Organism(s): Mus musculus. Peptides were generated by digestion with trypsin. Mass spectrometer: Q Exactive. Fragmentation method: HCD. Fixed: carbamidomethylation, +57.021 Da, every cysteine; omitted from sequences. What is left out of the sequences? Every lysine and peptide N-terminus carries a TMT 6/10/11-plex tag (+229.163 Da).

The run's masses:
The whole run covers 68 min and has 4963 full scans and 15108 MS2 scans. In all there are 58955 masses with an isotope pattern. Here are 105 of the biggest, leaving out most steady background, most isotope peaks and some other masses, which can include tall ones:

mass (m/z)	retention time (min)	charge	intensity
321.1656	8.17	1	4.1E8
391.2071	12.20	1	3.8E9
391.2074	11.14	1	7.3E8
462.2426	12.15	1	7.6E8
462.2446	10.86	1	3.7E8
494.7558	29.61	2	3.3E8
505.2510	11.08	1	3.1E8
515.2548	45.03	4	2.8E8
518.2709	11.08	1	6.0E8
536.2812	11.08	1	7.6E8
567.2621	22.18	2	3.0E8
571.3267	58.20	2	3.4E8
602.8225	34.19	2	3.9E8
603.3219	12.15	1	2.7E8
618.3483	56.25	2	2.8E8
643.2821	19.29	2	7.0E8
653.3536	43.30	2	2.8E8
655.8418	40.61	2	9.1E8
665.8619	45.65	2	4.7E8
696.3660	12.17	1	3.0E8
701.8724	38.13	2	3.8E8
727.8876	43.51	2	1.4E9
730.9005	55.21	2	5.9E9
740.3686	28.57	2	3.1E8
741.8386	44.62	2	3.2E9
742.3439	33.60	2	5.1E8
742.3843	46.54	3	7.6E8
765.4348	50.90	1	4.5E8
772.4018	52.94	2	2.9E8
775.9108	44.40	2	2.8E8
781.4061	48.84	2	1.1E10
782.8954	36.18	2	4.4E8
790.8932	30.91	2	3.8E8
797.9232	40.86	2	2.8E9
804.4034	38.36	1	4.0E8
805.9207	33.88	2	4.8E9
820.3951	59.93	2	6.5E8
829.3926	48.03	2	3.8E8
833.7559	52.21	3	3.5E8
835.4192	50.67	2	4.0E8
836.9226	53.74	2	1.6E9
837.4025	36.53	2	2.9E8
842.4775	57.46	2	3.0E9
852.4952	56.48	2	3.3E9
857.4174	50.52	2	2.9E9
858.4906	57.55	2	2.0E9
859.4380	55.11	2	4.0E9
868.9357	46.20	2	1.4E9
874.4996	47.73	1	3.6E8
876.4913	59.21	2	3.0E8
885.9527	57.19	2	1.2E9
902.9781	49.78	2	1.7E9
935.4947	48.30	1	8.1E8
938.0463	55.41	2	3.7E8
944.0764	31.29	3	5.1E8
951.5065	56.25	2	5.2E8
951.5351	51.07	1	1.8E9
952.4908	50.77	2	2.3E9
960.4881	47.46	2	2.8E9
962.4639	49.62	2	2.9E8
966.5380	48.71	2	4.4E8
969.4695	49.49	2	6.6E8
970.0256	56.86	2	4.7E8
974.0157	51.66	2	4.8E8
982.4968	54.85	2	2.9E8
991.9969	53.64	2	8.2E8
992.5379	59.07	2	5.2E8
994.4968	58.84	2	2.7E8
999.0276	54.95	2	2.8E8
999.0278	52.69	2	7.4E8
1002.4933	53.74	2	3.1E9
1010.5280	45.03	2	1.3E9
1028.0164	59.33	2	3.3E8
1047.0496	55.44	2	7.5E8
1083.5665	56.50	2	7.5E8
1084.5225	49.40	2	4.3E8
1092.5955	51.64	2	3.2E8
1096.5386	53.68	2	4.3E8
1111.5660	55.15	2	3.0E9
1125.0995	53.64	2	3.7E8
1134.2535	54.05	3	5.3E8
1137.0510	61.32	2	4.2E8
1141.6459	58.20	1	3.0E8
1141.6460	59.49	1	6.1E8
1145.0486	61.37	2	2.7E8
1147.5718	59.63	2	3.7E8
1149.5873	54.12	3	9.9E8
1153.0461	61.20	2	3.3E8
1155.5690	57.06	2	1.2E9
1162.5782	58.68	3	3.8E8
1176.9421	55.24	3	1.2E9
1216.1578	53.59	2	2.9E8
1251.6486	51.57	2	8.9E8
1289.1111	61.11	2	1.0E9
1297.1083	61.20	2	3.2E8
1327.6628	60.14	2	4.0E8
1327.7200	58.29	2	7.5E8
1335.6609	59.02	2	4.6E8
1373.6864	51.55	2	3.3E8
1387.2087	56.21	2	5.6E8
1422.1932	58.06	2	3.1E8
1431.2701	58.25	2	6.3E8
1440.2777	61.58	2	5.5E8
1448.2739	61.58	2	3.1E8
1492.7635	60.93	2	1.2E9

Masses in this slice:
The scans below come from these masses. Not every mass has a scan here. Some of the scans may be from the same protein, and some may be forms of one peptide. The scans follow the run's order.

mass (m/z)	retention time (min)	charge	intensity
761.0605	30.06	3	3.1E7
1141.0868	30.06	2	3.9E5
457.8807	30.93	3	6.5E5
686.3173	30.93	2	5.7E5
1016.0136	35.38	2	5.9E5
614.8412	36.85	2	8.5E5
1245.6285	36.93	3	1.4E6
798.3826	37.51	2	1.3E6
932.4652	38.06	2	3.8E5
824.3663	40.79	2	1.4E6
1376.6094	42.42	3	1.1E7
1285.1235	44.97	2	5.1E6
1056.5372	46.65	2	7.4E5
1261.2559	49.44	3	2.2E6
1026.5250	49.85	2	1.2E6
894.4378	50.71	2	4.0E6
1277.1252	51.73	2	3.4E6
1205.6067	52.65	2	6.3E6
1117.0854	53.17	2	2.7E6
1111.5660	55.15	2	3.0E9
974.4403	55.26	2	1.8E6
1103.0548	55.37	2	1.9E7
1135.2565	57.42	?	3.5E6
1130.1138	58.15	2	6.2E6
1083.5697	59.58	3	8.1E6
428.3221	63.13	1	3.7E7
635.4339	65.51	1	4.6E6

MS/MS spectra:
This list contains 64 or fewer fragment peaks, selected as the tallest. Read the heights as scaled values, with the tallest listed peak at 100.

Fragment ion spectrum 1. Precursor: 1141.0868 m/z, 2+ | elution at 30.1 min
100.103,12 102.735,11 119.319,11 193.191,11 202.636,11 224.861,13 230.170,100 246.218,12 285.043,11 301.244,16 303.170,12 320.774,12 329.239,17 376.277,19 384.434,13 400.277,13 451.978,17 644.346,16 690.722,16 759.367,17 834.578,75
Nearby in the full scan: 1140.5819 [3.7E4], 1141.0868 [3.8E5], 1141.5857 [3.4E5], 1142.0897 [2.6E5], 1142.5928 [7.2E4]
Interpretation: VAEDDEDDDVDTKK
Confidence: fairly confident, 90%
Ions assigned:
100.103,12(?) 102.735,11(?) 119.319,11(?) 193.191,11(?) 202.636,11(?) 224.861,13(?) 230.170,100(cleaved tag) 246.218,12(?) 285.043,11(?) 301.244,16(a1) 303.170,12(?) 320.774,12(?) 329.239,17(b1) 376.277,19(y1) 384.434,13(?) 400.277,13(b2) 451.978,17(?) 644.346,16(b4) 690.722,16(?) 759.367,17(b5) 834.578,75(y3)

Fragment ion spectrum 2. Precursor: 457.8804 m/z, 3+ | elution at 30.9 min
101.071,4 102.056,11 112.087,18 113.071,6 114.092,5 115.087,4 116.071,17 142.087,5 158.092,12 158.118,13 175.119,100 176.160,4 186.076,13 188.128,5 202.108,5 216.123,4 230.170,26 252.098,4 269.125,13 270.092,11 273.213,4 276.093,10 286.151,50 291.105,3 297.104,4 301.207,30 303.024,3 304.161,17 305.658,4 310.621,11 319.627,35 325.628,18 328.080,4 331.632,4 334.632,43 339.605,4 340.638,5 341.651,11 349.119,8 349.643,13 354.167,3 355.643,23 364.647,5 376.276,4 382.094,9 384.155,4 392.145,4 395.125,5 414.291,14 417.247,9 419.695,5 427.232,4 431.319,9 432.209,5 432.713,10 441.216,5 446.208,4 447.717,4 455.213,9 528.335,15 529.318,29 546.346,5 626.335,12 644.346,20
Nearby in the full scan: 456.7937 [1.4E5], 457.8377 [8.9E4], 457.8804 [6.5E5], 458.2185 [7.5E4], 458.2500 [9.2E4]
Interpretation: ALDDVSAEER with a calcium ion in place of two protons (+37.947 Da); the site is not settled
Confidence: fairly confident, 90%
Ions assigned:
101.071,4(?) 102.056,11(imm E) 112.087,18(imm R-NH3) 113.071,6(?) 114.092,5(?) 115.087,4(?) 116.071,17(?) 142.087,5(?) 158.092,12(y1-NH3) 158.118,13(?) 175.119,100(y1) 176.160,4(?) 186.076,13(?) 188.128,5(?) 202.108,5(?) 216.123,4(?) 230.170,26(cleaved tag) 252.098,4(?) 269.125,13(?) 270.092,11(?) 273.213,4(a1) 276.093,10(?) 286.151,50(y2-H2O) 291.105,3(?) 297.104,4(?) 301.207,30(b1) 303.024,3(?) 304.161,17(y2) 305.658,4(?) 310.621,11(?) 319.627,35(?) 325.628,18(?) 328.080,4(?) 331.632,4(?) 334.632,43(?) 339.605,4(?) 340.638,5(?) 341.651,11(?) 349.119,8(?) 349.643,13(?) 354.167,3(?) 355.643,23(y6-H2O 2+) 364.647,5(y6 2+) 376.276,4(?) 382.094,9(?) 384.155,4(?) 392.145,4(?) 395.125,5(?) 414.291,14(b2) 417.247,9(?) 419.695,5(?) 427.232,4(?) 431.319,9(?) 432.209,5(?) 432.713,10(?) 441.216,5(?) 446.208,4(?) 447.717,4(?) 455.213,9(?) 528.335,15(?) 529.318,29(b3) 546.346,5(?) 626.335,12(b4-H2O) 644.346,20(b4)

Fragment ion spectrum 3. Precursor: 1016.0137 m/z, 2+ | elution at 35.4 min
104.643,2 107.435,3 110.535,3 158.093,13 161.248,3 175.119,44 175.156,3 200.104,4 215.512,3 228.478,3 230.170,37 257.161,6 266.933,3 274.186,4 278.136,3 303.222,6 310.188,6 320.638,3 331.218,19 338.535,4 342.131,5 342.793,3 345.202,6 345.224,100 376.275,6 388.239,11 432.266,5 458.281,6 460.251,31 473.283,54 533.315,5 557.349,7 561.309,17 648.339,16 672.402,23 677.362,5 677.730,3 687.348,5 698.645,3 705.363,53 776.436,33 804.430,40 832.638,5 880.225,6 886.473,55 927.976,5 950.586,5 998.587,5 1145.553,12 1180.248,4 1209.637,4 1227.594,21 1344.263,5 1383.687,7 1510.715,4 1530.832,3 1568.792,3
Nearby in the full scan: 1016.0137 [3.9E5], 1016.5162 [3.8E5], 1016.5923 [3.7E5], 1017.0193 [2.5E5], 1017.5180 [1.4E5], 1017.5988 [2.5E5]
Interpretation: TTESGVPEDGQLDAQVR
Confidence: confident, 99%
Ions assigned:
104.643,2(?) 107.435,3(?) 110.535,3(?) 158.093,13(y1-NH3) 161.248,3(?) 175.119,44(y1) 175.156,3(?) 200.104,4(AQ internal) 215.512,3(?) 228.478,3(?) 230.170,37(cleaved tag) 257.161,6(y2-NH3) 266.933,3(?) 274.186,4(y2) 278.136,3(?) 303.222,6(a1) 310.188,6(?) 320.638,3(?) 331.218,19(b1) 338.535,4(?) 342.131,5(PED internal) 342.793,3(?) 345.202,6(?) 345.224,100(?) 376.275,6(?) 388.239,11(?) 432.266,5(b2) 458.281,6(?) 460.251,31(?) 473.283,54(y4) 533.315,5(a3) 557.349,7(?) 561.309,17(b3) 648.339,16(b4) 672.402,23(?) 677.362,5(a5) 677.730,3(?) 687.348,5(b5-H2O) 698.645,3(?) 705.363,53(b5) 776.436,33(a6) 804.430,40(b6) 832.638,5(?) 880.225,6(?) 886.473,55(y8) 927.976,5(?) 950.586,5(?) 998.587,5(?) 1145.553,12(b9) 1180.248,4(?) 1209.637,4(?) 1227.594,21(y11) 1344.263,5(?) 1383.687,7(y13) 1510.715,4(?) 1530.832,3(?) 1568.792,3(?)

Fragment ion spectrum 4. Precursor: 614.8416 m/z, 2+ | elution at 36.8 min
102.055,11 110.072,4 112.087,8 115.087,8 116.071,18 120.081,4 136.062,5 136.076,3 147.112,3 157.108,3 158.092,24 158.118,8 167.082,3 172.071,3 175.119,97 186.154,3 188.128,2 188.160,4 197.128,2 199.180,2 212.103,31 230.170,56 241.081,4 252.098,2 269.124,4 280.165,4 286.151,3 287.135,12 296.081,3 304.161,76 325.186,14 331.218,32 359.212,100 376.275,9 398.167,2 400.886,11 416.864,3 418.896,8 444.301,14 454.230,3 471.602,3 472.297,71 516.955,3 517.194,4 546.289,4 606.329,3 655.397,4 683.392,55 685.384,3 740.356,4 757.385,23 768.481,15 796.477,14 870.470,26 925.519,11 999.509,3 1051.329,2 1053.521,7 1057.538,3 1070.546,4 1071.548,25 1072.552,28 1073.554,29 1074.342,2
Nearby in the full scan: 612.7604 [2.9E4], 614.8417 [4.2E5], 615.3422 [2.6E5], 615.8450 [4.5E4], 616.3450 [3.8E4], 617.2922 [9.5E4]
Interpretation: ELPNIEER
Confidence: confident, 99%
Ions assigned:
102.055,11(imm E) 110.072,4(?) 112.087,8(imm R-NH3) 115.087,8(?) 116.071,18(?) 120.081,4(?) 136.062,5(?) 136.076,3(?) 147.112,3(?) 157.108,3(y1-H2O) 158.092,24(y1-NH3) 158.118,8(?) 167.082,3(?) 172.071,3(?) 175.119,97(y1) 186.154,3(?) 188.128,2(?) 188.160,4(?) 197.128,2(?) 199.180,2(?) 212.103,31(PN internal) 230.170,56(cleaved tag) 241.081,4(?) 252.098,2(?) 269.124,4(?) 280.165,4(?) 286.151,3(y2-H2O) 287.135,12(y2-NH3) 296.081,3(?) 304.161,76(y2) 325.186,14(LPN internal) 331.218,32(a1) 359.212,100(b1) 376.275,9(?) 398.167,2(?) 400.886,11(?) 416.864,3(?) 418.896,8(?) 444.301,14(a2) 454.230,3(PNIE internal) 471.602,3(?) 472.297,71(b2) 516.955,3(?) 517.194,4(?) 546.289,4(y4) 606.329,3(p-NH3 2+) 655.397,4(a4) 683.392,55(b4) 685.384,3(?) 740.356,4(y6-NH3) 757.385,23(y6) 768.481,15(a5) 796.477,14(b5) 870.470,26(y7) 925.519,11(b6) 999.509,3(?) 1051.329,2(?) 1053.521,7(?) 1057.538,3(?) 1070.546,4(?) 1071.548,25(?) 1072.552,28(?) 1073.554,29(?) 1074.342,2(?)

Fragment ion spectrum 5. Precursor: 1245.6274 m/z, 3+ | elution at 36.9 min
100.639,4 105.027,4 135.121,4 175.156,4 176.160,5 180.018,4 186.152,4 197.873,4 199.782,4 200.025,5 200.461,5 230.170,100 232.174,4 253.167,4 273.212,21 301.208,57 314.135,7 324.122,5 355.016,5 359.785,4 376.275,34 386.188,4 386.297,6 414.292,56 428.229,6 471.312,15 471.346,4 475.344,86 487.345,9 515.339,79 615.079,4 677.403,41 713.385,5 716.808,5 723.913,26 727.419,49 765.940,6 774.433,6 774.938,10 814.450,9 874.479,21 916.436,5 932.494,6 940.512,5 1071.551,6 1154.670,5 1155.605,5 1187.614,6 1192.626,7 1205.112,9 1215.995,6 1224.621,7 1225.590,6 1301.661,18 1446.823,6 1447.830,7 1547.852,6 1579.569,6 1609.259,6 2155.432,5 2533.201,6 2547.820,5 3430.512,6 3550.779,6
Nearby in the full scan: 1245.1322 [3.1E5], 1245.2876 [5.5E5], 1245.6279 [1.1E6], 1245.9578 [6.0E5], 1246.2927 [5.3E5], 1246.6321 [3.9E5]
Interpretation: ALTPDSASSGANPESQEDAETPAKEDSDVK isolated at M+1
Confidence: fairly confident, 90%
Ions assigned:
100.639,4(?) 105.027,4(?) 135.121,4(?) 175.156,4(?) 176.160,5(?) 180.018,4(?) 186.152,4(?) 197.873,4(?) 199.782,4(?) 200.025,5(?) 200.461,5(?) 230.170,100(cleaved tag) 232.174,4(?) 253.167,4(?) 273.212,21(a1) 301.208,57(b1) 314.135,7(TPD internal) 324.122,5(?) 355.016,5(?) 359.785,4(?) 376.275,34(y1) 386.188,4(?) 386.297,6(a2) 414.292,56(b2) 428.229,6(?) 471.312,15(?) 471.346,4(?) 475.344,86(y2) 487.345,9(a3) 515.339,79(b3) 615.079,4(?) 677.403,41(y4) 713.385,5(?) 716.808,5(?) 723.913,26(y9 2+) 727.419,49(b5) 765.940,6(?) 774.433,6(y10 2+) 774.938,10(y10 2+ 13C) 814.450,9(b6) 874.479,21(y12 2+) 916.436,5(?) 932.494,6(?) 940.512,5(?) 1071.551,6(?) 1154.670,5(?) 1155.605,5(?) 1187.614,6(b11) 1192.626,7(?) 1205.112,9(?) 1215.995,6(?) 1224.621,7(?) 1225.590,6(?) 1301.661,18(b12) 1446.823,6(y9) 1447.830,7(y9 13C) 1547.852,6(?) 1579.569,6(?) 1609.259,6(?) 2155.432,5(?) 2533.201,6(?) 2547.820,5(?) 3430.512,6(?) 3550.779,6(?)

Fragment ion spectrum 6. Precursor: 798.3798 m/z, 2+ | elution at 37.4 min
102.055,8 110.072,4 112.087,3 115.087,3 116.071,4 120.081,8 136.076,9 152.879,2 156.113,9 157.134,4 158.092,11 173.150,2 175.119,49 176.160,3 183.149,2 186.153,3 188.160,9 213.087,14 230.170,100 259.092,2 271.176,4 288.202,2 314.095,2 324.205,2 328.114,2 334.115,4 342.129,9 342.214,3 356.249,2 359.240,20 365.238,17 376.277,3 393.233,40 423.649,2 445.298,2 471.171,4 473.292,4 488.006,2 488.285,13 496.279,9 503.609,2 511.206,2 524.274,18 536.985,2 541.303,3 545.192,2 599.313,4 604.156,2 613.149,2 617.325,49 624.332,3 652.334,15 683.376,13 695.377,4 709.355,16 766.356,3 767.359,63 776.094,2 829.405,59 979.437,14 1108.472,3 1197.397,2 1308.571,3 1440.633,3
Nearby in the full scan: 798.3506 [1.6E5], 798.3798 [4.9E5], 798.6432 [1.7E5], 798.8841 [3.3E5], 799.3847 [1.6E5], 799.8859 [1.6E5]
Interpretation: YMQDPDEEALR
Confidence: confident, 99%
Ions assigned:
102.055,8(imm E) 110.072,4(?) 112.087,3(imm R-NH3) 115.087,3(?) 116.071,4(?) 120.081,8(?) 136.076,9(imm Y) 152.879,2(?) 156.113,9(?) 157.134,4(?) 158.092,11(y1-NH3) 173.150,2(?) 175.119,49(y1) 176.160,3(?) 183.149,2(?) 186.153,3(?) 188.160,9(?) 213.087,14(DP internal) 230.170,100(cleaved tag) 259.092,2(EE internal) 271.176,4(y2-NH3) 288.202,2(y2) 314.095,2(?) 324.205,2(?) 328.114,2(DPD internal) 334.115,4(?) 342.129,9(PDE internal) 342.214,3(y3-NH3) 356.249,2(?) 359.240,20(y3) 365.238,17(a1) 376.277,3(?) 393.233,40(b1) 423.649,2(?) 445.298,2(?) 471.171,4(PDEE internal) 473.292,4(?) 488.006,2(?) 488.285,13(y4) 496.279,9(a2) 503.609,2(?) 511.206,2(?) 524.274,18(b2) 536.985,2(?) 541.303,3(?) 545.192,2(?) 599.313,4(y5-H2O) 604.156,2(?) 613.149,2(?) 617.325,49(y5) 624.332,3(a3) 652.334,15(b3) 683.376,13(?) 695.377,4(?) 709.355,16(?) 766.356,3(?) 767.359,63(b4) 776.094,2(?) 829.405,59(y7) 979.437,14(b6) 1108.472,3(b7) 1197.397,2(?) 1308.571,3(b9) 1440.633,3(?)

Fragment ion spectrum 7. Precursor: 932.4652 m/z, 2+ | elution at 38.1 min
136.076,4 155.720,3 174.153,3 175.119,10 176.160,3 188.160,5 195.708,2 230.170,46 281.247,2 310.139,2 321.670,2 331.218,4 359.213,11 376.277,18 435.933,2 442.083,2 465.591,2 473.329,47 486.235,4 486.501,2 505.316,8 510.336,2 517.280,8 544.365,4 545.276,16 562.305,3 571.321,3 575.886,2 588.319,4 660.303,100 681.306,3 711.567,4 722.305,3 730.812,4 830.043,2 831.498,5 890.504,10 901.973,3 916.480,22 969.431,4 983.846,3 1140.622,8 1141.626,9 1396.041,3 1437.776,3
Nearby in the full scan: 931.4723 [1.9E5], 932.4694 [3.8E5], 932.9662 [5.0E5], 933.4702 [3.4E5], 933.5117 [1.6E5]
Interpretation: EGEDPPDGFM[Oxidation]APK
Confidence: confident, 99%
Ions assigned:
136.076,4(?) 155.720,3(?) 174.153,3(?) 175.119,10(?) 176.160,3(?) 188.160,5(?) 195.708,2(?) 230.170,46(cleaved tag) 281.247,2(?) 310.139,2(DPP internal) 321.670,2(?) 331.218,4(a1) 359.213,11(b1) 376.277,18(y1) 435.933,2(?) 442.083,2(?) 465.591,2(?) 473.329,47(y2) 486.235,4(?) 486.501,2(?) 505.316,8(?) 510.336,2(?) 517.280,8(a3) 544.365,4(y3) 545.276,16(b3) 562.305,3(?) 571.321,3(?) 575.886,2(?) 588.319,4(?) 660.303,100(b4) 681.306,3(?) 711.567,4(?) 722.305,3(?) 730.812,4(?) 830.043,2(?) 831.498,5(y6-CH4SO) 890.504,10(?) 901.973,3(?) 916.480,22(?) 969.431,4(b7) 983.846,3(?) 1140.622,8(y9-CH4SO) 1141.626,9(y9-CH4SO 13C) 1396.041,3(?) 1437.776,3(?)

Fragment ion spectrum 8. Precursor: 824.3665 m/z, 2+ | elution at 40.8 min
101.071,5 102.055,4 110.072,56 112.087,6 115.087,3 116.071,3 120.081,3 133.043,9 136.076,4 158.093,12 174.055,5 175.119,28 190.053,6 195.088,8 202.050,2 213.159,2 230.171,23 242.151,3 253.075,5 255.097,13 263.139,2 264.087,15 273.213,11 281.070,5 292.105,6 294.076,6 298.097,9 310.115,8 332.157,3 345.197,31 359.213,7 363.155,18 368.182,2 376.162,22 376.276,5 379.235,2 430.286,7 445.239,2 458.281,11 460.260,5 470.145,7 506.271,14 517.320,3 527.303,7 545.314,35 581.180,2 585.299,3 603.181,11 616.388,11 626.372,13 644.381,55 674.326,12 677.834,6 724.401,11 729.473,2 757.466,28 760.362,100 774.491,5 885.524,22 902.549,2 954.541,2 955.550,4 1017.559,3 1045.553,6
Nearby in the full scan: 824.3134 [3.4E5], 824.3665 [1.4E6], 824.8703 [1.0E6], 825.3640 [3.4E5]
Interpretation: DISVLQCHGDCD
Confidence: confident, 99%
Ions assigned:
101.071,5(imm Q) 102.055,4(?) 110.072,56(imm H) 112.087,6(?) 115.087,3(?) 116.071,3(?) 120.081,3(?) 133.043,9(imm C(cam)) 136.076,4(?) 158.093,12(?) 174.055,5(?) 175.119,28(?) 190.053,6(?) 195.088,8(?) 202.050,2(?) 213.159,2(?) 230.171,23(cleaved tag) 242.151,3(?) 253.075,5(?) 255.097,13(?) 263.139,2(?) 264.087,15(?) 273.213,11(?) 281.070,5(?) 292.105,6(?) 294.076,6(y2) 298.097,9(?) 310.115,8(HGD internal) 332.157,3(?) 345.197,31(b1) 359.213,7(?) 363.155,18(?) 368.182,2(?) 376.162,22(?) 376.276,5(?) 379.235,2(?) 430.286,7(a2) 445.239,2(?) 458.281,11(b2) 460.260,5(?) 470.145,7(CHGD internal) 506.271,14(?) 517.320,3(a3) 527.303,7(b3-H2O) 545.314,35(b3) 581.180,2(?) 585.299,3(?) 603.181,11(y5) 616.388,11(a4) 626.372,13(b4-H2O) 644.381,55(b4) 674.326,12(?) 677.834,6(b10 2+) 724.401,11(?) 729.473,2(a5) 757.466,28(b5) 760.362,100(?) 774.491,5(?) 885.524,22(b6) 902.549,2(?) 954.541,2(?) 955.550,4(?) 1017.559,3(a7) 1045.553,6(b7)

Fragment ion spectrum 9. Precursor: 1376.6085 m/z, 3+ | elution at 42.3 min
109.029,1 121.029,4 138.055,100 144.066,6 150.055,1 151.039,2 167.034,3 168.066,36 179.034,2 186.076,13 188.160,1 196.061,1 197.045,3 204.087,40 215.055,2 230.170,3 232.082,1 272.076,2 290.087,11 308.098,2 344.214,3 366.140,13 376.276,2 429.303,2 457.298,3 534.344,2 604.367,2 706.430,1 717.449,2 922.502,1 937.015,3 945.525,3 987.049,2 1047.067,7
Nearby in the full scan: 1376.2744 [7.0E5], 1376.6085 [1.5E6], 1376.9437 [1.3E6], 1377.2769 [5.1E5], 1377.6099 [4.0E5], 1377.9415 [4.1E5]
Interpretation: NLFLN[Glycan:HexNAc4Hex5NeuGc2]HSETASAK isolated at M+1
Confidence: fairly confident, 90%
Ions assigned:
109.029,1(?) 121.029,4(?) 138.055,100(HexNAc fragment oxonium) 144.066,6(HexNAc fragment oxonium) 150.055,1(?) 151.039,2(?) 167.034,3(?) 168.066,36(HexNAc-2H2O oxonium) 179.034,2(?) 186.076,13(HexNAc-H2O oxonium) 188.160,1(?) 196.061,1(?) 197.045,3(?) 204.087,40(HexNAc oxonium) 215.055,2(?) 230.170,3(cleaved tag) 232.082,1(?) 272.076,2(?) 290.087,11(NeuGc-H2O oxonium) 308.098,2(NeuGc oxonium) 344.214,3(b1) 366.140,13(HexHexNAc oxonium) 376.276,2(y1) 429.303,2(a2) 457.298,3(b2) 534.344,2(y3) 604.367,2(b3) 706.430,1(y5) 717.449,2(b4) 922.502,1(y7) 937.015,3(?) 945.525,3(Y0 2+) 987.049,2(?) 1047.067,7(Y1 2+)

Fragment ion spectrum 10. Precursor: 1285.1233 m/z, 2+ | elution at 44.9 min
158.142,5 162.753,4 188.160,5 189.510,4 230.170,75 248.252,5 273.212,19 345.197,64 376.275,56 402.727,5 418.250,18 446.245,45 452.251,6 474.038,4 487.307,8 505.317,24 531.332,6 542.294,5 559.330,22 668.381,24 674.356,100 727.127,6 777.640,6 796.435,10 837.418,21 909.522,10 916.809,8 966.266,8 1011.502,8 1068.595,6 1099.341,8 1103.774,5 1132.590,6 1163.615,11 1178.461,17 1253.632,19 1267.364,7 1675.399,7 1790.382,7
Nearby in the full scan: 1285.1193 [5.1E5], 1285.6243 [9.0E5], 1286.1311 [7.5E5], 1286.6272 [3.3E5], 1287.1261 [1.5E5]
Interpretation: DTLDYSSNTM[Oxidation]ESALQYEK
Confidence: confident, 99%
Ions assigned:
158.142,5(?) 162.753,4(?) 188.160,5(?) 189.510,4(?) 230.170,75(cleaved tag) 248.252,5(?) 273.212,19(?) 345.197,64(b1) 376.275,56(y1) 402.727,5(?) 418.250,18(a2) 446.245,45(b2) 452.251,6(?) 474.038,4(?) 487.307,8(y2-H2O) 505.317,24(y2) 531.332,6(a3) 542.294,5(?) 559.330,22(b3) 668.381,24(y3) 674.356,100(b4) 727.127,6(?) 777.640,6(?) 796.435,10(y4) 837.418,21(b5) 909.522,10(y5) 916.809,8(?) 966.266,8(?) 1011.502,8(?) 1068.595,6(?) 1099.341,8(?) 1103.774,5(?) 1132.590,6(?) 1163.615,11(?) 1178.461,17(?) 1253.632,19(?) 1267.364,7(?) 1675.399,7(?) 1790.382,7(?)

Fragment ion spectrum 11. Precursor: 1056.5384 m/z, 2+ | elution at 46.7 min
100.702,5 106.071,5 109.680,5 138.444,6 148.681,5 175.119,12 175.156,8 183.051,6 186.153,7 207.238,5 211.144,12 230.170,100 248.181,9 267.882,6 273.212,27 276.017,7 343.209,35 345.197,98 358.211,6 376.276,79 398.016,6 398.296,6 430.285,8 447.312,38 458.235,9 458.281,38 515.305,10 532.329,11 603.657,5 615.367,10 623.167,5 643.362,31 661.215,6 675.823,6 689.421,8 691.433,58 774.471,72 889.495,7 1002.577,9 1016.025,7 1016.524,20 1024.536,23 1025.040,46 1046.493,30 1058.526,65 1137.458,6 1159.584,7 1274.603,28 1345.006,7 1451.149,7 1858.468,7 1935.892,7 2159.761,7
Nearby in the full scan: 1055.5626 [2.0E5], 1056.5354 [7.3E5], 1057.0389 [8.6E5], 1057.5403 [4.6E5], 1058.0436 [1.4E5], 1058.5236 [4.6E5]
Interpretation: DLGQSNSDLDM[Oxidation]PFAK
Confidence: confident, 99%
Ions assigned:
100.702,5(?) 106.071,5(?) 109.680,5(?) 138.444,6(?) 148.681,5(?) 175.119,12(?) 175.156,8(?) 183.051,6(?) 186.153,7(?) 207.238,5(?) 211.144,12(?) 230.170,100(cleaved tag) 248.181,9(?) 267.882,6(?) 273.212,27(?) 276.017,7(?) 343.209,35(?) 345.197,98(b1) 358.211,6(?) 376.276,79(y1) 398.016,6(?) 398.296,6(?) 430.285,8(a2) 447.312,38(y2) 458.235,9(?) 458.281,38(b2) 515.305,10(b3) 532.329,11(?) 603.657,5(?) 615.367,10(a4) 623.167,5(?) 643.362,31(b4) 661.215,6(?) 675.823,6(?) 689.421,8(?) 691.433,58(y4) 774.471,72(y5-CH4SO) 889.495,7(y6-CH4SO) 1002.577,9(y7-CH4SO) 1016.025,7(?) 1016.524,20(?) 1024.536,23(p-CH4SO 2+) 1025.040,46(p-CH4SO 2+ 13C) 1046.493,30(b8) 1058.526,65(?) 1137.458,6(?) 1159.584,7(b9) 1274.603,28(b10) 1345.006,7(?) 1451.149,7(?) 1858.468,7(?) 1935.892,7(?) 2159.761,7(?)

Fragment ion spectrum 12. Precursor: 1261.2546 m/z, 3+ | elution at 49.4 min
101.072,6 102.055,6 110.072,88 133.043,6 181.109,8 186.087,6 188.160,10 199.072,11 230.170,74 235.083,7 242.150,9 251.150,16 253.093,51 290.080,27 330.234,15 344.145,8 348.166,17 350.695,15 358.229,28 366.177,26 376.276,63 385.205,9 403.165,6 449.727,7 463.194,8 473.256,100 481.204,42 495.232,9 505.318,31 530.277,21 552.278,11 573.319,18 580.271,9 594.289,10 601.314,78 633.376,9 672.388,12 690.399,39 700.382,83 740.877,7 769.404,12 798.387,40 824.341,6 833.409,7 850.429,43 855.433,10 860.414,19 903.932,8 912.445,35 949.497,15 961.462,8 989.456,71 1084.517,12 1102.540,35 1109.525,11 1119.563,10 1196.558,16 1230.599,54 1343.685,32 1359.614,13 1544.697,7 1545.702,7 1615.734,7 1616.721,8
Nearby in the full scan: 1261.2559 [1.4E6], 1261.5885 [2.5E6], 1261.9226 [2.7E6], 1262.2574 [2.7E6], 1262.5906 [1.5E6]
Interpretation: QDGAVCELQIHDLDVEDAGQYSCVCGQEK
Confidence: confident, 99%
Ions assigned:
101.072,6(imm Q) 102.055,6(imm E) 110.072,88(imm H) 133.043,6(imm C(cam)) 181.109,8(?) 186.087,6(GQ internal) 188.160,10(?) 199.072,11(?) 230.170,74(cleaved tag) 235.083,7(?) 242.150,9(LQ internal) 251.150,16(IH internal) 253.093,51(HD internal) 290.080,27(CE internal) 330.234,15(a1) 344.145,8(DLD internal) 348.166,17(?) 350.695,15(?) 358.229,28(b1) 366.177,26(IHD internal) 376.276,63(y1) 385.205,9(?) 403.165,6(CEL internal) 449.727,7(?) 463.194,8(?) 473.256,100(b2) 481.204,42(HDLD internal) 495.232,9(?) 505.318,31(y2) 530.277,21(b3) 552.278,11(?) 573.319,18(a4) 580.271,9(?) 594.289,10(?) 601.314,78(b4) 633.376,9(y3) 672.388,12(y4-H2O) 690.399,39(y4) 700.382,83(b5) 740.877,7(b11 2+) 769.404,12(?) 798.387,40(b12 2+) 824.341,6(?) 833.409,7(y5-NH3) 850.429,43(y5) 855.433,10(?) 860.414,19(b6) 903.932,8(b14-NH3 2+) 912.445,35(b14 2+) 949.497,15(y6) 961.462,8(a7) 989.456,71(b7) 1084.517,12(?) 1102.540,35(b8) 1109.525,11(y7) 1119.563,10(?) 1196.558,16(y8) 1230.599,54(b9) 1343.685,32(b10) 1359.614,13(y9) 1544.697,7(y11) 1545.702,7(y11 13C) 1615.734,7(y12) 1616.721,8(?)

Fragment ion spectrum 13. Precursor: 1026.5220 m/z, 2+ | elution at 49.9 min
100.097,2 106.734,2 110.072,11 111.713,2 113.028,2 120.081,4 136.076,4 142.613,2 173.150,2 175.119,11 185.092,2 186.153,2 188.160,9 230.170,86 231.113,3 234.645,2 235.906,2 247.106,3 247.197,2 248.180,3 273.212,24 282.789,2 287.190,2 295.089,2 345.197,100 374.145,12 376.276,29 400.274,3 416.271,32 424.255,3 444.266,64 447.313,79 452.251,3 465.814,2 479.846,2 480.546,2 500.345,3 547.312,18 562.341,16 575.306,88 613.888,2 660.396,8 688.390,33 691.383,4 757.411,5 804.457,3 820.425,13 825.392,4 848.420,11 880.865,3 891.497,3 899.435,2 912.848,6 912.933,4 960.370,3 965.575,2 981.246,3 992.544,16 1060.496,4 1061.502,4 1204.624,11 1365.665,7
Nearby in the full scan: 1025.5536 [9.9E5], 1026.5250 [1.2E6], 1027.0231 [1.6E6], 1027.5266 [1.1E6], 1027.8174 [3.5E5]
Interpretation: DVMICPDTSLEDAK
Confidence: confident, 99%
Ions assigned:
100.097,2(?) 106.734,2(?) 110.072,11(?) 111.713,2(?) 113.028,2(?) 120.081,4(?) 136.076,4(?) 142.613,2(?) 173.150,2(?) 175.119,11(?) 185.092,2(?) 186.153,2(?) 188.160,9(?) 230.170,86(cleaved tag) 231.113,3(?) 234.645,2(?) 235.906,2(?) 247.106,3(?) 247.197,2(?) 248.180,3(?) 273.212,24(?) 282.789,2(?) 287.190,2(?) 295.089,2(?) 345.197,100(b1) 374.145,12(?) 376.276,29(y1) 400.274,3(?) 416.271,32(a2) 424.255,3(?) 444.266,64(b2) 447.313,79(y2) 452.251,3(?) 465.814,2(?) 479.846,2(?) 480.546,2(?) 500.345,3(?) 547.312,18(a3) 562.341,16(y3) 575.306,88(b3) 613.888,2(?) 660.396,8(a4) 688.390,33(b4) 691.383,4(y4) 757.411,5(?) 804.457,3(?) 820.425,13(a5) 825.392,4(?) 848.420,11(b5) 880.865,3(?) 891.497,3(y6) 899.435,2(?) 912.848,6(?) 912.933,4(?) 960.370,3(?) 965.575,2(?) 981.246,3(?) 992.544,16(y7) 1060.496,4(b7) 1061.502,4(b7 13C) 1204.624,11(y9) 1365.665,7(?)

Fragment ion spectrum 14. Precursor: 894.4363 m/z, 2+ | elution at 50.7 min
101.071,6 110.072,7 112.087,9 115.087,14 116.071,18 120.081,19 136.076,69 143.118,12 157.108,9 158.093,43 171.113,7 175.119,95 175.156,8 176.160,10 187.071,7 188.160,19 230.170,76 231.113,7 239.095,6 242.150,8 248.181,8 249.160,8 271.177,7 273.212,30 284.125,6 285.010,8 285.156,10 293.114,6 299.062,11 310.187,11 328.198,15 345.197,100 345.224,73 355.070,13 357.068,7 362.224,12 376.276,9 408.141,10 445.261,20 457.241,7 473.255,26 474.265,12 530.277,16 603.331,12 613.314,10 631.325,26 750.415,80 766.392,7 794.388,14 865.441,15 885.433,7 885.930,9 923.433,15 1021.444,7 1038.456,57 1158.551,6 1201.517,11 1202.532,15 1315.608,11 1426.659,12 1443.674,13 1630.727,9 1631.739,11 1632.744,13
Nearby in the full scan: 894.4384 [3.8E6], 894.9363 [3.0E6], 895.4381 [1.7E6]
Interpretation: DQGTYEDYLEGLR
Confidence: confident, 99%
Ions assigned:
101.071,6(imm Q) 110.072,7(?) 112.087,9(imm R-NH3) 115.087,14(?) 116.071,18(?) 120.081,19(?) 136.076,69(imm Y) 143.118,12(GL-CO internal) 157.108,9(y1-H2O) 158.093,43(y1-NH3) 171.113,7(GL internal) 175.119,95(y1) 175.156,8(?) 176.160,10(?) 187.071,7(EG internal) 188.160,19(?) 230.170,76(cleaved tag) 231.113,7(?) 239.095,6(?) 242.150,8(?) 248.181,8(?) 249.160,8(?) 271.177,7(y2-NH3) 273.212,30(?) 284.125,6(?) 285.010,8(?) 285.156,10(?) 293.114,6(YE internal) 299.062,11(?) 310.187,11(?) 328.198,15(y3-NH3) 345.197,100(b1) 345.224,73(y3) 355.070,13(?) 357.068,7(?) 362.224,12(?) 376.276,9(?) 408.141,10(YED internal) 445.261,20(a2) 457.241,7(y4-NH3) 473.255,26(b2) 474.265,12(y4) 530.277,16(b3) 603.331,12(a4) 613.314,10(b4-H2O) 631.325,26(b4) 750.415,80(y6) 766.392,7(a5) 794.388,14(b5) 865.441,15(y7) 885.433,7(p-H2O 2+) 885.930,9(p-NH3 2+) 923.433,15(b6) 1021.444,7(?) 1038.456,57(b7) 1158.551,6(?) 1201.517,11(b8) 1202.532,15(?) 1315.608,11(y11) 1426.659,12(y12-NH3) 1443.674,13(?) 1630.727,9(?) 1631.739,11(?) 1632.744,13(?)

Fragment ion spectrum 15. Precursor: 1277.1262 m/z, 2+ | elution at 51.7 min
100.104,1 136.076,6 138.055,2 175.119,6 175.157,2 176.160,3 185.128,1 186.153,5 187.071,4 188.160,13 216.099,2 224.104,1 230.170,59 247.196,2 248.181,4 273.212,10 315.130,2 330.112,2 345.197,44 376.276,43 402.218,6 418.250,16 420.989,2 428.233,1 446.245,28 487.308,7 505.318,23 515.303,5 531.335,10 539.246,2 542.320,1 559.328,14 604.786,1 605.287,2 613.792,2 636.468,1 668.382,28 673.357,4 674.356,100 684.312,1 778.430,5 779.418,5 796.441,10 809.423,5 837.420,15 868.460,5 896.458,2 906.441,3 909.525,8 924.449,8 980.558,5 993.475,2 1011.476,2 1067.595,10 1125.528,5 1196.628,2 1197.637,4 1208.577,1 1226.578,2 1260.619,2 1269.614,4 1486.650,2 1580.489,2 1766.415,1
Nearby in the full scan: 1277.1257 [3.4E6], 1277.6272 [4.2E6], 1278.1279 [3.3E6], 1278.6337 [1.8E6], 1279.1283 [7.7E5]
Against scan 10, this peptide measures about 15.99 Da lighter. The peaks in common include that scan's b3, b4, b5, y1, y2, y3, y4 and y5.
Interpretation: DTLDYSSNTMESALQYEK
Confidence: confident, 99%
Ions assigned:
100.104,1(?) 136.076,6(imm Y) 138.055,2(?) 175.119,6(?) 175.157,2(?) 176.160,3(?) 185.128,1(AL internal) 186.153,5(?) 187.071,4(?) 188.160,13(?) 216.099,2(NT internal) 224.104,1(?) 230.170,59(cleaved tag) 247.196,2(?) 248.181,4(?) 273.212,10(?) 315.130,2(?) 330.112,2(?) 345.197,44(b1) 376.276,43(y1) 402.218,6(?) 418.250,16(a2) 420.989,2(?) 428.233,1(b2-H2O) 446.245,28(b2) 487.308,7(y2-H2O) 505.318,23(y2) 515.303,5(?) 531.335,10(a3) 539.246,2(?) 542.320,1(?) 559.328,14(b3) 604.786,1(?) 605.287,2(?) 613.792,2(?) 636.468,1(?) 668.382,28(y3) 673.357,4(?) 674.356,100(b4) 684.312,1(?) 778.430,5(y4-H2O) 779.418,5(y4-NH3) 796.441,10(y4) 809.423,5(a5) 837.420,15(b5) 868.460,5(?) 896.458,2(a6) 906.441,3(b6-H2O) 909.525,8(y5) 924.449,8(b6) 980.558,5(y6) 993.475,2(b7-H2O) 1011.476,2(b7) 1067.595,10(y7) 1125.528,5(b8) 1196.628,2(y8) 1197.637,4(?) 1208.577,1(?) 1226.578,2(b9) 1260.619,2(?) 1269.614,4(?) 1486.650,2(b11) 1580.489,2(?) 1766.415,1(?)

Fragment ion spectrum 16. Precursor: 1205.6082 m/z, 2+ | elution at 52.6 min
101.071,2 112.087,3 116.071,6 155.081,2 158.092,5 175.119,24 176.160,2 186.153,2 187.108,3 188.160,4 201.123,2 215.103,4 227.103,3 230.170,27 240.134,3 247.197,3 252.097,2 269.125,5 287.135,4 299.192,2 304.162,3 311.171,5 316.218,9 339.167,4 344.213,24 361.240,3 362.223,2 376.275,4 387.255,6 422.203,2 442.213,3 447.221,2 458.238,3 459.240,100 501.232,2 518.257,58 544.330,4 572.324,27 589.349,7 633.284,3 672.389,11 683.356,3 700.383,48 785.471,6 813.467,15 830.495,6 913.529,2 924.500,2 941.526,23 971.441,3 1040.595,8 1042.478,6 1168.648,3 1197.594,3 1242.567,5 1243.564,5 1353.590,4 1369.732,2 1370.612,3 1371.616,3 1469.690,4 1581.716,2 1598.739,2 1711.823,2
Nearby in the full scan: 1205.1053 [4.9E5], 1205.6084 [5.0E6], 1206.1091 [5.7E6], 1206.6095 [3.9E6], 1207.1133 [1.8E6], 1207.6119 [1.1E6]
Interpretation: NDLQLQVQAEAEGLAD[Dehydrated]AEER
Confidence: leaning, 65%
Close rivals: NDLQLQVQAEAE[Dehydrated]GLADAEER, doubtful, 10%; NDLQLQVQAEAEGLADAE[Dehydrated]ER, doubtful, 10%
Ions assigned under the best match:
101.071,2(imm Q) 112.087,3(imm R-NH3) 116.071,6(?) 155.081,2(?) 158.092,5(y1-NH3) 175.119,24(y1) 176.160,2(?) 186.153,2(?) 187.108,3(?) 188.160,4(?) 201.123,2(?) 215.103,4(?) 227.103,3(?) 230.170,27(cleaved tag) 240.134,3(?) 247.197,3(?) 252.097,2(?) 269.125,5(?) 287.135,4(y2-NH3) 299.192,2(?) 304.162,3(y2) 311.171,5(?) 316.218,9(a1) 339.167,4(GLAD[Dehydrated] internal) 344.213,24(b1) 361.240,3(?) 362.223,2(?) 376.275,4(?) 387.255,6(?) 422.203,2(?) 442.213,3(b2-NH3) 447.221,2(?) 458.238,3(?) 459.240,100(b2) 501.232,2(?) 518.257,58(?) 544.330,4(a3) 572.324,27(b3) 589.349,7(?) 633.284,3(?) 672.389,11(a4) 683.356,3(b4-NH3) 700.383,48(b4) 785.471,6(a5) 813.467,15(b5) 830.495,6(?) 913.529,2(a6) 924.500,2(b6-NH3) 941.526,23(b6) 971.441,3(y9) 1040.595,8(b7) 1042.478,6(y10) 1168.648,3(b8) 1197.594,3(?) 1242.567,5(y12) 1243.564,5(y12 13C) 1353.590,4(y13-NH3) 1369.732,2(?) 1370.612,3(y13) 1371.616,3(y13 13C) 1469.690,4(y14) 1581.716,2(?) 1598.739,2(?) 1711.823,2(?)

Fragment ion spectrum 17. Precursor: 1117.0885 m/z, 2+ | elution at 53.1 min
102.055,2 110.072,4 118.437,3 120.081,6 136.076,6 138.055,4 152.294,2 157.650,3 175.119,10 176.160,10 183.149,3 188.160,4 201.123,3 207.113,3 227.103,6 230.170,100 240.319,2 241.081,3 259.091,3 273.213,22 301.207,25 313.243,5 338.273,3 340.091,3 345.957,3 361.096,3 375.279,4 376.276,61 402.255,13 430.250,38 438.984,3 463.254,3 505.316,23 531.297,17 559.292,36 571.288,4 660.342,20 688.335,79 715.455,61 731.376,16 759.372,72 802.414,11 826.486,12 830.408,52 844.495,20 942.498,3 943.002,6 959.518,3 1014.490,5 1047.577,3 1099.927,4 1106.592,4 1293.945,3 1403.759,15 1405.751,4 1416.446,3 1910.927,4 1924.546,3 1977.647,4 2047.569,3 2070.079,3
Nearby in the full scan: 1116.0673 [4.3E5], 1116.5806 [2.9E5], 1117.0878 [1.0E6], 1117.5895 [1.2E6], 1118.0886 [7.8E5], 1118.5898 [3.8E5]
Interpretation: AEEEAAPSIFDEPLEK
Confidence: confident, 99%
Ions assigned:
102.055,2(imm E) 110.072,4(?) 118.437,3(?) 120.081,6(imm F) 136.076,6(?) 138.055,4(?) 152.294,2(?) 157.650,3(?) 175.119,10(?) 176.160,10(?) 183.149,3(?) 188.160,4(?) 201.123,3(SI internal) 207.113,3(?) 227.103,6(EP internal) 230.170,100(cleaved tag) 240.319,2(?) 241.081,3(EE-H2O internal) 259.091,3(EE internal) 273.213,22(a1) 301.207,25(b1) 313.243,5(?) 338.273,3(?) 340.091,3(?) 345.957,3(?) 361.096,3(?) 375.279,4(?) 376.276,61(y1) 402.255,13(a2) 430.250,38(b2) 438.984,3(?) 463.254,3(?) 505.316,23(y2) 531.297,17(a3) 559.292,36(b3) 571.288,4(?) 660.342,20(a4) 688.335,79(b4) 715.455,61(y4) 731.376,16(a5) 759.372,72(b5) 802.414,11(a6) 826.486,12(y5-H2O) 830.408,52(b6) 844.495,20(y5) 942.498,3(y6-NH3) 943.002,6(?) 959.518,3(y6) 1014.490,5(b8) 1047.577,3(?) 1099.927,4(?) 1106.592,4(y7) 1293.945,3(?) 1403.759,15(y10) 1405.751,4(?) 1416.446,3(?) 1910.927,4(?) 1924.546,3(?) 1977.647,4(?) 2047.569,3(?) 2070.079,3(?)

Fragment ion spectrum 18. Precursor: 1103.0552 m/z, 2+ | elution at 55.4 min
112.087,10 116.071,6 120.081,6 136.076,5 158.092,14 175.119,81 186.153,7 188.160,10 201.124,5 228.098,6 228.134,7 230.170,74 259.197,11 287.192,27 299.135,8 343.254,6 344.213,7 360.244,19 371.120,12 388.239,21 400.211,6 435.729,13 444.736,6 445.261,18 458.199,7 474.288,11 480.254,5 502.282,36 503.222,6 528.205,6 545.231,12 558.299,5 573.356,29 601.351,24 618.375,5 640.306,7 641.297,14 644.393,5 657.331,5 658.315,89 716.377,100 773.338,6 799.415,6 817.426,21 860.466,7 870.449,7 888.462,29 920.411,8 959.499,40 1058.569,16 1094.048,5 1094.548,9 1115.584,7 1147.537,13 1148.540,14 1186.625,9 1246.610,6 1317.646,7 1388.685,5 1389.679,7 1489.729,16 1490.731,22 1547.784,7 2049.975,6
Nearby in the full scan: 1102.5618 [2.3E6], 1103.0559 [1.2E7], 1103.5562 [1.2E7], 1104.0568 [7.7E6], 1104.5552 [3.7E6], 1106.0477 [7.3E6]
Interpretation: GTGGVDTAAVGAVFDISN[Ammonia-loss]ADR
Confidence: leaning, 70%
Ions assigned:
112.087,10(imm R-NH3) 116.071,6(?) 120.081,6(imm F) 136.076,5(?) 158.092,14(y1-NH3) 175.119,81(y1) 186.153,7(?) 188.160,10(?) 201.124,5(IS internal) 228.098,6(?) 228.134,7(AVG internal) 230.170,74(cleaved tag) 259.197,11(a1) 287.192,27(b1) 299.135,8(?) 343.254,6(?) 344.213,7(?) 360.244,19(a2) 371.120,12(SN[Ammonia-loss]AD internal) 388.239,21(b2) 400.211,6(?) 435.729,13(?) 444.736,6(?) 445.261,18(b3) 458.199,7(y4) 474.288,11(a4) 480.254,5(?) 502.282,36(b4) 503.222,6(?) 528.205,6(y5-NH3) 545.231,12(y5) 558.299,5(?) 573.356,29(a5) 601.351,24(b5) 618.375,5(?) 640.306,7(y6-H2O) 641.297,14(?) 644.393,5(?) 657.331,5(?) 658.315,89(y6) 716.377,100(b6) 773.338,6(y7) 799.415,6(b7-H2O) 817.426,21(b7) 860.466,7(a8) 870.449,7(b8-H2O) 888.462,29(b8) 920.411,8(y8) 959.499,40(b9) 1058.569,16(b10) 1094.048,5(p-H2O 2+) 1094.548,9(p-NH3 2+) 1115.584,7(b11) 1147.537,13(y11) 1148.540,14(y11 13C) 1186.625,9(b12) 1246.610,6(y12) 1317.646,7(y13) 1388.685,5(y14) 1389.679,7(y14 13C) 1489.729,16(y15) 1490.731,22(y15 13C) 1547.784,7(b15) 2049.975,6(?)

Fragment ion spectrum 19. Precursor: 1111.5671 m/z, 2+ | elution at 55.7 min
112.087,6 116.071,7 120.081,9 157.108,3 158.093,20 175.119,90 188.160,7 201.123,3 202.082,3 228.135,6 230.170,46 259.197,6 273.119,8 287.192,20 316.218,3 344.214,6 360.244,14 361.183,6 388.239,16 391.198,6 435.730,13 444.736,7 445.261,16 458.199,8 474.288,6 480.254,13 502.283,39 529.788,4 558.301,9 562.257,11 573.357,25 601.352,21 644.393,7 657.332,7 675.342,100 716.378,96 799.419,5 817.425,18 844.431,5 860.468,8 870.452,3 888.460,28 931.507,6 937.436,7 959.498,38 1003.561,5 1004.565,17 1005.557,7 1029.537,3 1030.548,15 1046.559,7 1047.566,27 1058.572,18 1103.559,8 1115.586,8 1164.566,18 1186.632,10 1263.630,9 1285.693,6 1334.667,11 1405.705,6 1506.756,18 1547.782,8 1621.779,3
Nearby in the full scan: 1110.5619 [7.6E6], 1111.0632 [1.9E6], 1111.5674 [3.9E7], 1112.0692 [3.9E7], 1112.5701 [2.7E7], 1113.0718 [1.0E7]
Interpretation: GTGGVDTAAVGAVFDISNADR
Confidence: confident, 99%
Ions assigned:
112.087,6(imm R-NH3) 116.071,7(?) 120.081,9(imm F) 157.108,3(y1-H2O) 158.093,20(y1-NH3) 175.119,90(y1) 188.160,7(?) 201.123,3(IS internal) 202.082,3(SN internal) 228.135,6(AVG internal) 230.170,46(cleaved tag) 259.197,6(a1) 273.119,8(y2-NH3) 287.192,20(b1) 316.218,3(?) 344.214,6(?) 360.244,14(a2) 361.183,6(y3) 388.239,16(b2) 391.198,6(?) 435.730,13(?) 444.736,7(?) 445.261,16(b3) 458.199,8(y4-NH3) 474.288,6(a4) 480.254,13(?) 502.283,39(b4) 529.788,4(?) 558.301,9(?) 562.257,11(y5) 573.357,25(a5) 601.352,21(b5) 644.393,7(?) 657.332,7(y6-H2O) 675.342,100(y6) 716.378,96(b6) 799.419,5(b7-H2O) 817.425,18(b7) 844.431,5(?) 860.468,8(a8) 870.452,3(b8-H2O) 888.460,28(b8) 931.507,6(a9) 937.436,7(y8) 959.498,38(b9) 1003.561,5(?) 1004.565,17(?) 1005.557,7(?) 1029.537,3(?) 1030.548,15(?) 1046.559,7(?) 1047.566,27(?) 1058.572,18(b10) 1103.559,8(?) 1115.586,8(b11) 1164.566,18(y11) 1186.632,10(b12) 1263.630,9(y12) 1285.693,6(b13) 1334.667,11(y13) 1405.705,6(y14) 1506.756,18(y15) 1547.782,8(b15) 1621.779,3(y16)

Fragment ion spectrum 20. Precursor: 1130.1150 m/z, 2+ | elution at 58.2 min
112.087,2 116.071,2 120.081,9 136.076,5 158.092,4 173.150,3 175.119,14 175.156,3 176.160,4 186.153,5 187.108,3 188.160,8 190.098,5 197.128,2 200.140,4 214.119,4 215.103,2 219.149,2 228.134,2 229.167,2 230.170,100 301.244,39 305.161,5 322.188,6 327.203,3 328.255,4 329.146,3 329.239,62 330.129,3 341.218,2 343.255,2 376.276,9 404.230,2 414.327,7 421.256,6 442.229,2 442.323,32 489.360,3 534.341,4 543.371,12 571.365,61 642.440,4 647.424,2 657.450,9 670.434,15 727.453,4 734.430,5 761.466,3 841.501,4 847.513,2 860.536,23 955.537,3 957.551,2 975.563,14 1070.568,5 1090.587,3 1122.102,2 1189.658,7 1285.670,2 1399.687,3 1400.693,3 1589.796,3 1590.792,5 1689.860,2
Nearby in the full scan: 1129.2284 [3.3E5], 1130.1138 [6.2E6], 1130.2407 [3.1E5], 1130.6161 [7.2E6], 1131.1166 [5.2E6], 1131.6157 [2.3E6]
Interpretation: VIEVGNNDVDDVNIIVFR
Confidence: confident, 99%
Ions assigned:
112.087,2(imm R-NH3) 116.071,2(?) 120.081,9(imm F) 136.076,5(?) 158.092,4(y1-NH3) 173.150,3(?) 175.119,14(y1) 175.156,3(?) 176.160,4(?) 186.153,5(?) 187.108,3(DV-CO internal) 188.160,8(?) 190.098,5(?) 197.128,2(?) 200.140,4(NI-CO internal) 214.119,4(VN internal) 215.103,2(DV internal) 219.149,2(?) 228.134,2(NI internal) 229.167,2(?) 230.170,100(cleaved tag) 301.244,39(a1) 305.161,5(y2-NH3) 322.188,6(y2) 327.203,3(VNI internal) 328.255,4(?) 329.146,3(NDV internal) 329.239,62(b1) 330.129,3(DVD internal) 341.218,2(NII internal) 343.255,2(?) 376.276,9(?) 404.230,2(y3-NH3) 414.327,7(a2) 421.256,6(y3) 442.229,2(DVNI internal) 442.323,32(b2) 489.360,3(?) 534.341,4(y4) 543.371,12(a3) 571.365,61(b3) 642.440,4(a4) 647.424,2(y5) 657.450,9(?) 670.434,15(b4) 727.453,4(b5) 734.430,5(?) 761.466,3(y6) 841.501,4(b6) 847.513,2(?) 860.536,23(y7) 955.537,3(b7) 957.551,2(y8-H2O) 975.563,14(y8) 1070.568,5(b8) 1090.587,3(y9) 1122.102,2(?) 1189.658,7(y10) 1285.670,2(?) 1399.687,3(b11) 1400.693,3(b11 13C) 1589.796,3(y14) 1590.792,5(y14 13C) 1689.860,2(?)

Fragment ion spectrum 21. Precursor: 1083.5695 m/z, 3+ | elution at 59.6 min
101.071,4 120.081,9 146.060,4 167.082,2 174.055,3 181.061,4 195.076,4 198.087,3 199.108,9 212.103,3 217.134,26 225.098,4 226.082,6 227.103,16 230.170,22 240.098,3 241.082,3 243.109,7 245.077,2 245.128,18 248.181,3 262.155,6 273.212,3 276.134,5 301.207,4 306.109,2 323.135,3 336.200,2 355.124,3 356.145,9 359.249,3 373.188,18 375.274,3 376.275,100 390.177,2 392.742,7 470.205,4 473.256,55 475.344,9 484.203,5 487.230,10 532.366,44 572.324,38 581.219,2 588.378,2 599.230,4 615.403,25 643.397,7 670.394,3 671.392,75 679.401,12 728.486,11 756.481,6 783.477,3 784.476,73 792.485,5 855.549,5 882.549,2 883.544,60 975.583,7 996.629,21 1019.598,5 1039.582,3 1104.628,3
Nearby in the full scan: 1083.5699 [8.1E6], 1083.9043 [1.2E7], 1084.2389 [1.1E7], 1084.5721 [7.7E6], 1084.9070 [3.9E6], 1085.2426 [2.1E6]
Interpretation: AGDVVLVIPFQNPEEQDEGW[Trp->Kynurenin]LM[Oxidation]GVK
Confidence: fairly confident, 85%
Ions assigned:
101.071,4(imm Q) 120.081,9(imm F) 146.060,4(?) 167.082,2(?) 174.055,3(?) 181.061,4(?) 195.076,4(?) 198.087,3(?) 199.108,9(PE-CO internal) 212.103,3(NP internal) 217.134,26(PF-CO internal) 225.098,4(?) 226.082,6(?) 227.103,16(PE internal) 230.170,22(cleaved tag) 240.098,3(?) 241.082,3(?) 243.109,7(QN internal) 245.077,2(DE internal) 245.128,18(PF internal) 248.181,3(?) 262.155,6(?) 273.212,3(a1) 276.134,5(FQ internal) 301.207,4(b1) 306.109,2(?) 323.135,3(?) 336.200,2(?) 355.124,3(?) 356.145,9(PEE internal) 359.249,3(y1-NH3) 373.188,18(PFQ internal) 375.274,3(?) 376.275,100(y1) 390.177,2(FQN internal) 392.742,7(?) 470.205,4(?) 473.256,55(b3) 475.344,9(y2) 484.203,5(PEEQ internal) 487.230,10(PFQN internal) 532.366,44(y3) 572.324,38(b4) 581.219,2(?) 588.378,2(?) 599.230,4(PEEQD internal) 615.403,25(y4-CH4SO) 643.397,7(a5) 670.394,3(?) 671.392,75(b5) 679.401,12(y4) 728.486,11(y5-CH4SO) 756.481,6(a6) 783.477,3(?) 784.476,73(b6) 792.485,5(y5) 855.549,5(a7) 882.549,2(?) 883.544,60(b7) 975.583,7(y7-CH4SO) 996.629,21(b8) 1019.598,5(?) 1039.582,3(y7) 1104.628,3(y8-CH4SO)

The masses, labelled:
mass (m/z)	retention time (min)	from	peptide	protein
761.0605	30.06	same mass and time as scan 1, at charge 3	VAEDDEDDDVDTKK	Ptma
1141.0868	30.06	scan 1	VAEDDEDDDVDTKK	Ptma
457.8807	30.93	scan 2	ALDDVSAEER with a calcium ion in place of two protons (+37.947 Da); the site is not settled	Obscn
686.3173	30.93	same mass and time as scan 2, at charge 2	ALDDVSAEER, carrying a calcium ion in place of two protons (+37.947 Da) at an undetermined site	Obscn
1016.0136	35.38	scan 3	TTESGVPEDGQLDAQVR	Dock6
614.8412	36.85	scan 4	ELPNIEER	Col6a3
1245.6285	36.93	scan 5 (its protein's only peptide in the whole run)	ALTPDSASSGANPESQEDAETPAKEDSDVK isolated at M+1	Plekho2 (rests on one peptide)
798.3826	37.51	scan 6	YMQDPDEEALR	Ldb3
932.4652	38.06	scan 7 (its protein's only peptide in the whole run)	EGEDPPDGFM[Oxidation]APK	Papss2 (rests on one peptide)
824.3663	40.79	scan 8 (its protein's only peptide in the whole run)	DISVLQCHGDCD	Lypla1 (rests on one peptide)
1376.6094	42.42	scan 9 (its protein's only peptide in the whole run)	NLFLN[Glycan:HexNAc4Hex5NeuGc2]HSETASAK isolated at M+1	Hp (rests on one peptide)
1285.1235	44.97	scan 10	DTLDYSSNTM[Oxidation]ESALQYEK	Cars1
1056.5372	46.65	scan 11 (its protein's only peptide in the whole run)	DLGQSNSDLDM[Oxidation]PFAK	Ppfibp1 (rests on one peptide)
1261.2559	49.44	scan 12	QDGAVCELQIHDLDVEDAGQYSCVCGQEK	Obscn
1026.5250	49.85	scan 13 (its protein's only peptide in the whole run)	DVMICPDTSLEDAK	Park7 (rests on one peptide)
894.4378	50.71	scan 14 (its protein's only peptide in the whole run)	DQGTYEDYLEGLR	Myl6b (rests on one peptide)
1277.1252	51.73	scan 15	DTLDYSSNTMESALQYEK	Cars1
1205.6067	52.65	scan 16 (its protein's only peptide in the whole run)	NDLQLQVQAEAEGLAD[Dehydrated]AEER (site uncertain)	Myh2 (rests on one peptide)
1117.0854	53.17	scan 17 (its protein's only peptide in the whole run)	AEEEAAPSIFDEPLEK	Lmod1 (rests on one peptide)
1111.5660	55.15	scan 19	GTGGVDTAAVGAVFDISNADR	Ckm
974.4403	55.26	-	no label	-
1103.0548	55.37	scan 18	GTGGVDTAAVGAVFDISN[Ammonia-loss]ADR (uncertain)	Ckm, if the peptide is right
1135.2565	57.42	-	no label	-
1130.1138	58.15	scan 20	VIEVGNNDVDDVNIIVFR	Nomo1
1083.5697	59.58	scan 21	AGDVVLVIPFQNPEEQDEGW[Trp->Kynurenin]LM[Oxidation]GVK	Bin1
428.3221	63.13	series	likely a PEG-type polymer or detergent, one of a series 44.026 Da apart in neutral mass	-
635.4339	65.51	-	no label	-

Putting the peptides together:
- Scans 2 and 12: 2 peptides of Obscurin (Obscn, A2AAJ9). These scans cover residues 3084-3093 and 4355-4383 of its 8886 residues.